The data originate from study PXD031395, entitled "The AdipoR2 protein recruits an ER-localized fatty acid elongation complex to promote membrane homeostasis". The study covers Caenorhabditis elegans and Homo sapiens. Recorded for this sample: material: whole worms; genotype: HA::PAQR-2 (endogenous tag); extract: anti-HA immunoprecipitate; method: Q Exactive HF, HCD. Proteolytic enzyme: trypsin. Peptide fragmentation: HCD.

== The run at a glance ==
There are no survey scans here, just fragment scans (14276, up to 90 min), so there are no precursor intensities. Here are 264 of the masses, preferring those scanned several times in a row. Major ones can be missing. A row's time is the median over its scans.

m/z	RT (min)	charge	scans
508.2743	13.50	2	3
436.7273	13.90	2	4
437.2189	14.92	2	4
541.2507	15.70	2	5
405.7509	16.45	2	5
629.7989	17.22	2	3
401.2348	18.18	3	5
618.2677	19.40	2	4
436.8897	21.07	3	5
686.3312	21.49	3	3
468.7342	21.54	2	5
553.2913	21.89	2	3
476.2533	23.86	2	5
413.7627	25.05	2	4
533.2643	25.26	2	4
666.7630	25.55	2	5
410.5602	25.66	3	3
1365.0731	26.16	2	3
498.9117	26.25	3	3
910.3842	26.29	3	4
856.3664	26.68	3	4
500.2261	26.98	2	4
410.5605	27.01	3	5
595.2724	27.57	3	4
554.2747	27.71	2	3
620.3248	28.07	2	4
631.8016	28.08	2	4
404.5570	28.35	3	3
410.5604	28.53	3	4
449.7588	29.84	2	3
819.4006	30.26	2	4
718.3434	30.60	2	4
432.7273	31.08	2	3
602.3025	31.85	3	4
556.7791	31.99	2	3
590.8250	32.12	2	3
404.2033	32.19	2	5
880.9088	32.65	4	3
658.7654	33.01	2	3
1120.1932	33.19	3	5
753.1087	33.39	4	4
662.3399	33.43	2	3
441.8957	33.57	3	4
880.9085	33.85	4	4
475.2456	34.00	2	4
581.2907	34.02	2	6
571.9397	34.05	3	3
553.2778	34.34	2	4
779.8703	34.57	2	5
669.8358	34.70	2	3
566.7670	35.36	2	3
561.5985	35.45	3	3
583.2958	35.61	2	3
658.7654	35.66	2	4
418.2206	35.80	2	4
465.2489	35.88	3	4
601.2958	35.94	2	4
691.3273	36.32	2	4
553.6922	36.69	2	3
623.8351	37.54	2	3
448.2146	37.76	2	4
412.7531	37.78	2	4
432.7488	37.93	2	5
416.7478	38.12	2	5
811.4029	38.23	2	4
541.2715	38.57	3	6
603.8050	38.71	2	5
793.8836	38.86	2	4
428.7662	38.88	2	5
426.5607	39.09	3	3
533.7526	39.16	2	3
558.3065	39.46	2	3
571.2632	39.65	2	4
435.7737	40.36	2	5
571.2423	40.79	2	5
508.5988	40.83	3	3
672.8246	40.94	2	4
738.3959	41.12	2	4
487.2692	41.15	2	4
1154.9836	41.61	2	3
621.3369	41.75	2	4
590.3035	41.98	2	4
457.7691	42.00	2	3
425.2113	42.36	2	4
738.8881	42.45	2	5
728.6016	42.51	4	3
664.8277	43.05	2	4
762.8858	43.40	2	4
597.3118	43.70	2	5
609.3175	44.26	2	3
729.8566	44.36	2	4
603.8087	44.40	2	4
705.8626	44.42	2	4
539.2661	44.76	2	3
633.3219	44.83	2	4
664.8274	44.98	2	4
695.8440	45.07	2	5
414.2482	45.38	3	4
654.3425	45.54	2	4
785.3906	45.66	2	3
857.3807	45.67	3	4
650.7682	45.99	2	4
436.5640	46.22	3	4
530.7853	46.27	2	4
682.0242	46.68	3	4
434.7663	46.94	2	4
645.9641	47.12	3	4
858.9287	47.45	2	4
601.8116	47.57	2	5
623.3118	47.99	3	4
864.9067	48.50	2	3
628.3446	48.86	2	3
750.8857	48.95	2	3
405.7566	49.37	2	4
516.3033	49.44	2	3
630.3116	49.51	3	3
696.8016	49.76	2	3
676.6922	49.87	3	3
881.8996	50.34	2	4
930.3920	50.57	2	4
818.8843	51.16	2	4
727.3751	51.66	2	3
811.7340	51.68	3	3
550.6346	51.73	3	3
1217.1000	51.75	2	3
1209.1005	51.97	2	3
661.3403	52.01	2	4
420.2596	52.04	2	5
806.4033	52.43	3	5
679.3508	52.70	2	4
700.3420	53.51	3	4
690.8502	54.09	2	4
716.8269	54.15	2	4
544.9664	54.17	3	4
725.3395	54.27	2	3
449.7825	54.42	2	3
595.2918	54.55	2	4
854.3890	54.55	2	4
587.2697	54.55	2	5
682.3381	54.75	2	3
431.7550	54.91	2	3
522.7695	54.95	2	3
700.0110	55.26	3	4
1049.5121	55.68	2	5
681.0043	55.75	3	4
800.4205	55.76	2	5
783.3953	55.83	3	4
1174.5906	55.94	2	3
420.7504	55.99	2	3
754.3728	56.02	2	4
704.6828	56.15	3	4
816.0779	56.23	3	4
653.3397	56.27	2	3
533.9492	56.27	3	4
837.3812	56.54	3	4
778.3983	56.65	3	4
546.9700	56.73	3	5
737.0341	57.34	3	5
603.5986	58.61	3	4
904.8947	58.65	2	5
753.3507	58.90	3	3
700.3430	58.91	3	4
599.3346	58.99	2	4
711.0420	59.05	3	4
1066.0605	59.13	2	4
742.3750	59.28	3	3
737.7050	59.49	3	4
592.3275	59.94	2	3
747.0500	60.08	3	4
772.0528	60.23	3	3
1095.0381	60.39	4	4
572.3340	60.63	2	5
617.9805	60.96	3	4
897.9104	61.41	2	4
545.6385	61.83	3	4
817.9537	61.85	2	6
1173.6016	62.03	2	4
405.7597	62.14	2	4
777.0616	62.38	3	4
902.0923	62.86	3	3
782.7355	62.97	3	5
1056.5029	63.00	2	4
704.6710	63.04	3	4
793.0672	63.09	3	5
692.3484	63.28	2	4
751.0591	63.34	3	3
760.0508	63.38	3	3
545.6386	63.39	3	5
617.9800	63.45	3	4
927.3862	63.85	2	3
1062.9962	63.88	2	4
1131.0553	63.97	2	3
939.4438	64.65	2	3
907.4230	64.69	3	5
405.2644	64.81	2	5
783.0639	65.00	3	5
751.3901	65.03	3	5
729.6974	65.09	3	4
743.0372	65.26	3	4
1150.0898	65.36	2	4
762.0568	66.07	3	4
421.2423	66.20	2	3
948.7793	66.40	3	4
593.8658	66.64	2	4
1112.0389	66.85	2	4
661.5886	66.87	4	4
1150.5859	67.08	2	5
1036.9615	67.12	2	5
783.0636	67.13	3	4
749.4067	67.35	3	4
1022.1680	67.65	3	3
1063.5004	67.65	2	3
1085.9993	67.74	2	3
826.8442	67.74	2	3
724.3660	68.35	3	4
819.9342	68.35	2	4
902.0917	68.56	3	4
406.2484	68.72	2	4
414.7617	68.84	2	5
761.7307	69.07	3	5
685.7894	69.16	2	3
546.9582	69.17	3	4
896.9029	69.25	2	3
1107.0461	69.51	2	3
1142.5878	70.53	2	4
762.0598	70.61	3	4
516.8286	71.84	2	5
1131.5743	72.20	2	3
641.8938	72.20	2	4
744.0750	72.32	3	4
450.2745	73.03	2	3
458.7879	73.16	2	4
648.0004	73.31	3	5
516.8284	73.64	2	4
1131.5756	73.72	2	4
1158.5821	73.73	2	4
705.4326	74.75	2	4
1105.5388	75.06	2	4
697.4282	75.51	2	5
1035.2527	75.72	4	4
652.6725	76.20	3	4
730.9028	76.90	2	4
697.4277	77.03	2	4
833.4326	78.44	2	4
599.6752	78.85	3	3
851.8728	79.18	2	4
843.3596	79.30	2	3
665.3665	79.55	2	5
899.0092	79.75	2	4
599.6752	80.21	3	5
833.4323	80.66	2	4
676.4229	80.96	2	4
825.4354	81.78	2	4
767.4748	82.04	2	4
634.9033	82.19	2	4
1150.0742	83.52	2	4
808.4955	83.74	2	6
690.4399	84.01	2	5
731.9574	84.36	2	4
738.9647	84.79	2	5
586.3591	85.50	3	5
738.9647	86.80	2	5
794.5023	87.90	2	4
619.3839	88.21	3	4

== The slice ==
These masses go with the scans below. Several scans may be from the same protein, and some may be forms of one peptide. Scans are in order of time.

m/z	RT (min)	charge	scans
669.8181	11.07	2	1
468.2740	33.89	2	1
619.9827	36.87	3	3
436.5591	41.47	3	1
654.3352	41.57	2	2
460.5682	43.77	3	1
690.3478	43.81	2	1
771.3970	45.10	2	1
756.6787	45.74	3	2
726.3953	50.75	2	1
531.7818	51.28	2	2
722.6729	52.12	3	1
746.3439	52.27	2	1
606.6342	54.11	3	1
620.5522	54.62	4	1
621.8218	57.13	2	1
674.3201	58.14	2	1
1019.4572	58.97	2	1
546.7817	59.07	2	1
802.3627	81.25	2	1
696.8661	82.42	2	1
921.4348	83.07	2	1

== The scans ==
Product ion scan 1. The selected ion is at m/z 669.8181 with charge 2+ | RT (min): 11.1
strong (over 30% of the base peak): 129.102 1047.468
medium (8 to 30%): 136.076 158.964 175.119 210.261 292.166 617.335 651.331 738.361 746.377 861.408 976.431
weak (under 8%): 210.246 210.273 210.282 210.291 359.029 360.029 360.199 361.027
Likeliest peptide: YKADDEAQKDR
How sure: 99%
Source protein: Heat shock protein hsp-1 (hsp-1, P09446, Caenorhabditis elegans)
Peak labels: 175.119 is y1, 617.335 is y5, 746.377 is y6, 861.408 is y7, 976.431 is y8, 1047.468 is y9, 292.166 is b2, 136.076 is imm. Y

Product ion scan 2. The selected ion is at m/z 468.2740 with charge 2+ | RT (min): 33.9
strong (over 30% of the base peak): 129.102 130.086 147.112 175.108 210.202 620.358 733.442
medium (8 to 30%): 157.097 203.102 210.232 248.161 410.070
Likeliest peptide: TTLTSAITK
How sure: 85%
Source protein: Elongation factor Tu, mitochondrial (tufm-1, G5ECM6, Caenorhabditis elegans)
Peak labels: 147.112 is y1, 248.161 is y2, 620.358 is y6, 733.442 is y7, 203.102 is b2, 129.102 is y1-H2O, 130.086 is y1-NH3, 175.108 is a2

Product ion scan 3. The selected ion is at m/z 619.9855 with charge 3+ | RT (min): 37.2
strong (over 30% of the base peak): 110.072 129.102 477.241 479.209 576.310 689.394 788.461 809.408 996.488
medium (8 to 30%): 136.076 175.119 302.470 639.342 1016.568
Likeliest peptide: M[+15.9949]DKSQVHDIVLVGGSTR
How sure: 90%
Source protein: Heat shock protein hsp-1 (hsp-1, P09446, Caenorhabditis elegans)
Peak labels: 175.119 is y1, 477.241 is y5, 576.310 is y6, 689.394 is y7, 788.461 is y8, 1016.568 is y10, 479.209 is b8++, 110.072 is imm. H

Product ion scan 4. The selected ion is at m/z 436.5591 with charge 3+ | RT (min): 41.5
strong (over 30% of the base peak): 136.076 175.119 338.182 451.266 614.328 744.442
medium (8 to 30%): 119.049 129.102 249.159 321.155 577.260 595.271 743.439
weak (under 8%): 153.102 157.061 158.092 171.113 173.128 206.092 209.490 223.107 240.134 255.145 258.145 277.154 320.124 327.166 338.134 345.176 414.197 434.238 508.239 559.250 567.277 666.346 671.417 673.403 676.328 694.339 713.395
Likeliest peptide: KESYSVYIYR
How sure: 99%
Source protein: Probable histone H2B 3 (his-41, Q27484, Caenorhabditis elegans) (or a close relative)
Peak labels: 175.119 is y1, 338.182 is y2, 451.266 is y3, 614.328 is y4, 713.395 is y5, 258.145 is b2, 345.176 is b3, 508.239 is b4, 595.271 is b5, 694.339 is b6, 567.277 is b9++, 158.092 is y1-NH3, 321.155 is y2-NH3, 434.238 is y3-NH3, 240.134 is b2-H2O, 327.166 is b3-H2O, 577.260 is b5-H2O, 676.328 is b6-H2O, 666.346 is a6, 249.159 is int YI-CO, 277.154 is int YI, 320.124 is int SYS-H2O, 338.134 is int SYS, 136.076 is imm. Y

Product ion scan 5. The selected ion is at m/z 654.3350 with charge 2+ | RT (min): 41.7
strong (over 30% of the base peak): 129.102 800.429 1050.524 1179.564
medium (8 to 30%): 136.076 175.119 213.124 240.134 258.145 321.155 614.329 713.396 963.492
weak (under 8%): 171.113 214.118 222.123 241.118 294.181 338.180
The same neutral mass as scan 4, at another charge and at about the same time. The peaks in common include scan 4's b2, y1, y2, y4 and y5.
Likeliest peptide: KESYSVYIYR
How sure: 99%
Source protein: Probable histone H2B 3 (his-41, Q27484, Caenorhabditis elegans) (or a close relative)
Peak labels: 175.119 is y1, 338.180 is y2, 614.329 is y4, 713.396 is y5, 800.429 is y6, 963.492 is y7, 1050.524 is y8, 1179.564 is y9, 258.145 is b2, 321.155 is y2-NH3, 240.134 is b2-H2O, 241.118 is b2-NH3, 136.076 is imm. Y

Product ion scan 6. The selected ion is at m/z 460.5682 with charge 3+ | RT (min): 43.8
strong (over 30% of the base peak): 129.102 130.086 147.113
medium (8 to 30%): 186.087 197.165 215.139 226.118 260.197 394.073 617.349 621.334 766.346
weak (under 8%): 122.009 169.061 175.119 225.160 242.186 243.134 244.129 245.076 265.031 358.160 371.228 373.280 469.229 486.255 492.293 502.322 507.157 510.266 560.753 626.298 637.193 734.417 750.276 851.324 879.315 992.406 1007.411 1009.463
Likeliest peptide: KIEDKC[+45.9877]DEILK
How sure: 99%
Source protein: Heat shock protein hsp-1 (hsp-1, P09446, Caenorhabditis elegans)
Peak labels: 147.113 is y1, 260.197 is y2, 373.280 is y3, 502.322 is y4, 617.349 is y5, 766.346 is y6, 1009.463 is y8, 626.298 is y10++, 242.186 is b2, 371.228 is b3, 486.255 is b4, 1007.411 is b8, 560.753 is b9++, 129.102 is y1-H2O, 130.086 is y1-NH3, 225.160 is b2-NH3, 469.229 is b4-NH3, 215.139 is int IE-CO, 243.134 is int IE, 244.129 is int DK, 245.076 is int ED, 265.031 is int C[+45.9877]D, 358.160 is int IED, 394.073 is int C[+45.9877]DE, 507.157 is int C[+45.9877]DEI

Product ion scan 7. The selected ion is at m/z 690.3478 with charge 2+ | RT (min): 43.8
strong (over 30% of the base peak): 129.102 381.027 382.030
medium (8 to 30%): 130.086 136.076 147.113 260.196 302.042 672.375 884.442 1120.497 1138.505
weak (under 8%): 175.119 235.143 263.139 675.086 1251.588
Likeliest peptide: KIEDKC[+45.9877]DEILK
How sure: 90%
Source protein: Heat shock protein hsp-1 (hsp-1, P09446, Caenorhabditis elegans)
Peak labels: 147.113 is y1, 260.196 is y2, 1138.505 is y9, 1251.588 is y10, 1120.497 is b9, 129.102 is y1-H2O, 130.086 is y1-NH3

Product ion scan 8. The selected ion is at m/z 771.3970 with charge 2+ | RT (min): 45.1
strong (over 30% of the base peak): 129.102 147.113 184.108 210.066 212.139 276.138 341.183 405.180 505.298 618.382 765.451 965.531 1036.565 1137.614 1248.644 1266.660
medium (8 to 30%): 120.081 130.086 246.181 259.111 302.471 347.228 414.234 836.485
Likeliest peptide: M[+15.9949]KETAEAFLGTTVK
How sure: 99%
Source protein: Heat shock protein hsp-1 (hsp-1, P09446, Caenorhabditis elegans)
Peak labels: 147.113 is y1, 246.181 is y2, 347.228 is y3, 505.298 is y5, 618.382 is y6, 765.451 is y7, 836.485 is y8, 965.531 is y9, 1036.565 is y10, 1137.614 is y11, 1266.660 is y12, 276.138 is b2, 405.180 is b3, 129.102 is y1-H2O, 130.086 is y1-NH3, 1248.644 is y12-H2O, 212.139 is b2-CH4SO, 259.111 is b2-NH3, 341.183 is b3-CH4SO, 120.081 is imm. F

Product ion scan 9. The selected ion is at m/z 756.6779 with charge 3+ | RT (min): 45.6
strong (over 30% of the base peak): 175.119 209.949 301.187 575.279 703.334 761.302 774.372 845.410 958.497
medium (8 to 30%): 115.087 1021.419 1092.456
Likeliest peptide: ADRDESSPYAAM[+15.9949]LAAQDVADR
How sure: 90%
Source protein: Small ribosomal subunit protein uS11 (rps-14, P48150, Caenorhabditis elegans)
Peak labels: 175.119 is y1, 575.279 is y5, 703.334 is y6, 774.372 is y7, 845.410 is y8, 958.497 is y9, 761.302 is b7, 1021.419 is b9, 1092.456 is b10

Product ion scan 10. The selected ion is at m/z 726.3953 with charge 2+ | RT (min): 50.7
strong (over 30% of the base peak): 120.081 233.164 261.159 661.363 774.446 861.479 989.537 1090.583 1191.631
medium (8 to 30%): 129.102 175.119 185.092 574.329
Likeliest peptide: IFTTQSISGTGALR
How sure: 99%
Source protein: Aspartate aminotransferase (got-2.2, Q17994, Caenorhabditis elegans)
Peak labels: 175.119 is y1, 574.329 is y6, 661.363 is y7, 774.446 is y8, 861.479 is y9, 989.537 is y10, 1090.583 is y11, 1191.631 is y12, 261.159 is b2, 233.164 is a2, 120.081 is imm. F

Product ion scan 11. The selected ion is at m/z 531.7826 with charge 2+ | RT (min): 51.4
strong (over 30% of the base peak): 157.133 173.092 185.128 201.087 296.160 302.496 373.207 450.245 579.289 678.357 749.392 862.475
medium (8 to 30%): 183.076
Likeliest peptide: EALAVEAFGR
How sure: 99%
Source protein: T-complex protein 1 subunit beta (cct-2, P47207, Caenorhabditis elegans)
Peak labels: 450.245 is y4, 579.289 is y5, 678.357 is y6, 749.392 is y7, 862.475 is y8, 201.087 is b2, 183.076 is b2-H2O, 296.160 is b3-H2O, 173.092 is a2, 157.133 is int AL-CO, 185.128 is int AL

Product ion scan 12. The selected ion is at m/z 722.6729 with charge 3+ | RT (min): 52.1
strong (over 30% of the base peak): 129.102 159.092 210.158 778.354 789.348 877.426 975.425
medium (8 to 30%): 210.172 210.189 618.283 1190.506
Likeliest peptide: KVVGC[+45.9877]SSAVVTNWGNEEQGR
How sure: 90%
Source protein: Small ribosomal subunit protein eS12 (rps-12, P49196, Caenorhabditis elegans)
Peak labels: 618.283 is y5, 789.348 is y7, 975.425 is y8, 1190.506 is y10, 778.354 is b8, 877.426 is b9, 210.158 is b2-H2O, 159.092 is imm. W

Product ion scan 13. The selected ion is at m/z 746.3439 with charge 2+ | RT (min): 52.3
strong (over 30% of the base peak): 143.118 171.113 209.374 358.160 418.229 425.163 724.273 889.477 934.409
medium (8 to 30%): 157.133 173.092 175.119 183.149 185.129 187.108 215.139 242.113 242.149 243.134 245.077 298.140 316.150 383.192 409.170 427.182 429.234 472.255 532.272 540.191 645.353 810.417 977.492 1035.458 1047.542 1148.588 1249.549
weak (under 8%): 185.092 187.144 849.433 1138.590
Likeliest peptide: IEDVTPIPSDC[+45.9877]TR
How sure: 99%
Source protein: Small ribosomal subunit protein uS11 (rps-14, P48150, Caenorhabditis elegans)
Peak labels: 175.119 is y1, 425.163 is y3, 540.191 is y4, 724.273 is y6, 934.409 is y8, 1035.458 is y9, 1249.549 is y11, 243.134 is b2, 358.160 is b3, 215.139 is a2, 185.092 is int PS, 245.077 is int ED, 298.140 is int DVT-H2O, 316.150 is int DVT

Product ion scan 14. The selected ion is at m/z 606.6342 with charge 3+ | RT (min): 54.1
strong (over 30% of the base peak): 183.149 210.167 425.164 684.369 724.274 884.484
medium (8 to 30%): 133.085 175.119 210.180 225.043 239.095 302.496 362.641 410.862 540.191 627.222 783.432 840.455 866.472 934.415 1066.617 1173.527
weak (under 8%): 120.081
Relative to scan 13, the neutral mass is about 326.21 Da heavier. Shared peaks include scan 13's y1, y3, y4, y6 and y8. Shifted by that mass: scan 13's b3 to 684.369 (b6 here).
Likeliest peptide: IGRIEDVTPIPSDC[+45.9877]TR
How sure: 99%
Source protein: Small ribosomal subunit protein uS11 (rps-14, P48150, Caenorhabditis elegans)
Peak labels: 175.119 is y1, 425.164 is y3, 540.191 is y4, 627.222 is y5, 724.274 is y6, 362.641 is y6++, 934.415 is y8, 684.369 is b6, 783.432 is b7, 884.484 is b8, 866.472 is b8-H2O

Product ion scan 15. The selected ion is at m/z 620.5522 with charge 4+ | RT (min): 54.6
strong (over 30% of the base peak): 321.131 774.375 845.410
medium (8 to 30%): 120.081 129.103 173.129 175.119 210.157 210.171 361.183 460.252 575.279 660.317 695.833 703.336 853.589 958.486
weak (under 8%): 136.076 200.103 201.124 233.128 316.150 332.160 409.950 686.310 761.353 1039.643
Compared with scan 9, this peptide measures about 211.17 Da heavier. Shared peaks include that scan's y1, y5, y6, y7, y8 and y9.
Likeliest peptide: VKADRDESSPYAAMLAAQDVADR
How sure: 90%
Source protein: Small ribosomal subunit protein uS11 (rps-14, P48150, Caenorhabditis elegans)
Peak labels: 175.119 is y1, 361.183 is y3, 460.252 is y4, 575.279 is y5, 703.336 is y6, 774.375 is y7, 845.410 is y8, 958.486 is y9, 660.317 is b12++, 695.833 is b13++, 761.353 is b14++, 686.310 is y6-NH3, 210.157 is b2-H2O, 200.103 is int AQ, 332.160 is int PYA, 136.076 is imm. Y

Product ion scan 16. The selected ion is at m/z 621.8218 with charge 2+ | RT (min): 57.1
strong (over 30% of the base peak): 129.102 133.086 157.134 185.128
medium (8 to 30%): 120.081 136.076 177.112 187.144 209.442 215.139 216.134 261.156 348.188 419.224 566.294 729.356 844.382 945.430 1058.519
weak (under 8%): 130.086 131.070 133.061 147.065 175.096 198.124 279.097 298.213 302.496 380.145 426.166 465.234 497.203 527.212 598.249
Likeliest peptide: AILTDYFASKN
How sure: 99%
Source protein: Small ribosomal subunit protein eS12 (rps-12, P49196, Caenorhabditis elegans)
Peak labels: 133.061 is y1, 261.156 is y2, 348.188 is y3, 419.224 is y4, 566.294 is y5, 729.356 is y6, 844.382 is y7, 945.430 is y8, 1058.519 is y9, 185.128 is b2, 298.213 is b3, 157.134 is a2, 187.144 is int LT-CO, 198.124 is int SK-H2O, 215.139 is int LT, 216.134 is int SK, 279.097 is int DY, 380.145 is int TDY, 426.166 is int DYF, 497.203 is int DYFA, 527.212 is int TDYF, 120.081 is imm. F, 136.076 is imm. Y

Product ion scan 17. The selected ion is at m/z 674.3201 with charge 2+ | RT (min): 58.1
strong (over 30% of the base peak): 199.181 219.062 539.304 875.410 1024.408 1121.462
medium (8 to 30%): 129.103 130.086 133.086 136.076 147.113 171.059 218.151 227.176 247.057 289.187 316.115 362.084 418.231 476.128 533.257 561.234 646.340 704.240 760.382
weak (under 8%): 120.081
Likeliest peptide: ILPC[+45.9877]DNLDEAAK
How sure: 99%
Source protein: Succinate--CoA ligase [ADP-forming] subunit beta, mitochondrial (suca-1, P53588, Caenorhabditis elegans)
Peak labels: 147.113 is y1, 218.151 is y2, 289.187 is y3, 418.231 is y4, 533.257 is y5, 646.340 is y6, 760.382 is y7, 875.410 is y8, 1024.408 is y9, 1121.462 is y10, 561.234 is y10++, 227.176 is b2, 129.103 is y1-H2O, 130.086 is y1-NH3, 199.181 is a2, 219.062 is int PC[+45.9877]-CO, 247.057 is int PC[+45.9877], 316.115 is int DEA, 362.084 is int PC[+45.9877]D, 476.128 is int PC[+45.9877]DN, 704.240 is int PC[+45.9877]DNLD

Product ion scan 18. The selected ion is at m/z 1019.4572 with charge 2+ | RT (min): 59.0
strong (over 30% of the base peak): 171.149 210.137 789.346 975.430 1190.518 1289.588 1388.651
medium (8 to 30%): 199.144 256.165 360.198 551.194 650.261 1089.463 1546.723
Compared with scan 12, the neutral mass is about 128.10 Da lighter. Shared peaks include that scan's y7, y8 and y10. Shifted by that mass: that scan's b8 to 650.261 (b7 here).
Likeliest peptide: VVGC[+45.9877]SSAVVTNWGNEEQGR
How sure: 99%
Source protein: Small ribosomal subunit protein eS12 (rps-12, P49196, Caenorhabditis elegans)
Peak labels: 360.198 is y3, 789.346 is y7, 975.430 is y8, 1089.463 is y9, 1190.518 is y10, 1289.588 is y11, 1388.651 is y12, 1546.723 is y14, 199.144 is b2, 256.165 is b3, 650.261 is b7, 171.149 is a2

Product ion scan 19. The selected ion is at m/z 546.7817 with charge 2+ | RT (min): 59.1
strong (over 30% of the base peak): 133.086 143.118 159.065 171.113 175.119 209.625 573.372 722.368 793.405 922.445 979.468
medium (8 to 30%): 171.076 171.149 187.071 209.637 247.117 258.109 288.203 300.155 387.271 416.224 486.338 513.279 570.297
Likeliest peptide: LGEAC[+45.9877]SVVLR
How sure: 99%
Source protein: T-complex protein 1 subunit beta (cct-2, P47207, Caenorhabditis elegans)
Peak labels: 175.119 is y1, 288.203 is y2, 387.271 is y3, 486.338 is y4, 573.372 is y5, 722.368 is y6, 793.405 is y7, 922.445 is y8, 979.468 is y9, 171.113 is b2, 300.155 is b3, 143.118 is a2, 187.071 is int GE, 258.109 is int GEA

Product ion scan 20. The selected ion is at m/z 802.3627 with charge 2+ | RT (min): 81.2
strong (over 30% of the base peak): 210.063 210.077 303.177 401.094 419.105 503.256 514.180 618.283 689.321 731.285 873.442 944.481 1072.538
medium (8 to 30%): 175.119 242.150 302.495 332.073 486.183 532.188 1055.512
Likeliest peptide: [-17.0265]-QC[+45.9877]ASLQAAIADAEQR
How sure: 99%
Source protein: Keratin, type II cytoskeletal 6C (KRT6C, P48668, Homo sapiens) (or a close relative), a common contaminant
Peak labels: 175.119 is y1, 303.177 is y2, 503.256 is y4, 618.283 is y5, 689.321 is y6, 873.442 is y8, 944.481 is y9, 1072.538 is y10, 332.073 is b3, 419.105 is b4, 532.188 is b5, 731.285 is b7, 1055.512 is y10-NH3, 401.094 is b4-H2O, 514.180 is b5-H2O, 242.150 is int LQ

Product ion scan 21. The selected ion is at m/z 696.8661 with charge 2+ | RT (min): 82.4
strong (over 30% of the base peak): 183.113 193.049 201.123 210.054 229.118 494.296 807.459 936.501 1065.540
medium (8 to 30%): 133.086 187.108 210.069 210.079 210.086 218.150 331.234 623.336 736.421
Likeliest peptide: LDVEEALEYLAK
How sure: 99%
Source protein: Fructose-1,6-bisphosphatase isozyme 2 (fbp-1, G5EBJ7, Caenorhabditis elegans)
Peak labels: 218.150 is y2, 331.234 is y3, 494.296 is y4, 623.336 is y5, 736.421 is y6, 807.459 is y7, 936.501 is y8, 1065.540 is y9, 229.118 is b2, 201.123 is a2

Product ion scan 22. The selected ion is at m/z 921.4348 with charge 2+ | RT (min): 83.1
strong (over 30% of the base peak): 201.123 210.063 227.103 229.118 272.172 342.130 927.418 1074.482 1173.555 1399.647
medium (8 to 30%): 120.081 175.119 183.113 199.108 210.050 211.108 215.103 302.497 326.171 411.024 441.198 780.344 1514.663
Likeliest peptide: EVVDPEVFFNATGC[+45.9877]LR
How sure: 99%
Source protein: Plakophilin-1 (PKP1, Q13835, Homo sapiens)
Peak labels: 175.119 is y1, 780.344 is y7, 927.418 is y8, 1074.482 is y9, 1173.555 is y10, 1399.647 is y12, 1514.663 is y13, 229.118 is b2, 211.108 is b2-H2O, 201.123 is a2, 199.108 is int PE-CO, 215.103 is int VD, 227.103 is int PE, 326.171 is int PEV, 342.130 is int DPE, 441.198 is int VDPE, 120.081 is imm. F

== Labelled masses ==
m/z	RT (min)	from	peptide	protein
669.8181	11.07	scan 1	YKADDEAQKDR	hsp-1
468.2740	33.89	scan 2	TTLTSAITK	tufm-1
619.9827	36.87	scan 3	M[+15.9949]DKSQVHDIVLVGGSTR	hsp-1
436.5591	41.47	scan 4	KESYSVYIYR	his-41 (or a close relative)
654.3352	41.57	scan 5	KESYSVYIYR	his-41 (or a close relative)
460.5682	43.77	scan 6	KIEDKC[+45.9877]DEILK	hsp-1
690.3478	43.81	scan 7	KIEDKC[+45.9877]DEILK	hsp-1
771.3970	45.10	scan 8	M[+15.9949]KETAEAFLGTTVK	hsp-1
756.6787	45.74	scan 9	ADRDESSPYAAM[+15.9949]LAAQDVADR	rps-14
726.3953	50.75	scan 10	IFTTQSISGTGALR	got-2.2
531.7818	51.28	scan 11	EALAVEAFGR	cct-2
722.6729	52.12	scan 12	KVVGC[+45.9877]SSAVVTNWGNEEQGR	rps-12
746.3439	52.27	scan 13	IEDVTPIPSDC[+45.9877]TR	rps-14
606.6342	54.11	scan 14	IGRIEDVTPIPSDC[+45.9877]TR	rps-14
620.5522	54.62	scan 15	VKADRDESSPYAAMLAAQDVADR	rps-14
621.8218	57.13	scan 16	AILTDYFASKN	rps-12
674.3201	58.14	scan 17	ILPC[+45.9877]DNLDEAAK	suca-1
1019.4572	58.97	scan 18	VVGC[+45.9877]SSAVVTNWGNEEQGR	rps-12
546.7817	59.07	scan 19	LGEAC[+45.9877]SVVLR	cct-2
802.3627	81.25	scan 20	[-17.0265]-QC[+45.9877]ASLQAAIADAEQR	KRT6C of Homo sapiens (or a close relative), a contaminant
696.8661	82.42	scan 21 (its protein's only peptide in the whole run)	LDVEEALEYLAK	fbp-1 (rests on one peptide)
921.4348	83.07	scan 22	EVVDPEVFFNATGC[+45.9877]LR	PKP1

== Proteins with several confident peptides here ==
- Scans 1, 3, 6, 7 and 8: 4 peptides of Heat shock protein hsp-1 (hsp-1, P09446, Caenorhabditis elegans). These scans cover residues 128-141, 327-343, 526-536 and 570-580 of its 640 residues.
- Scans 9, 13, 14 and 15: 4 peptides of Small ribosomal subunit protein uS11 (rps-14, P48150, Caenorhabditis elegans). These scans cover residues 63-85 and 127-142 of its 152 residues.
- Scans 11 and 19: 2 peptides of T-complex protein 1 subunit beta (cct-2, P47207, Caenorhabditis elegans). These scans cover residues 361-370 and 426-435 of its 529 residues.
- Scans 12, 16 and 18: 3 peptides of Small ribosomal subunit protein eS12 (rps-12, P49196, Caenorhabditis elegans). These scans cover residues 110-140 of its 140 residues.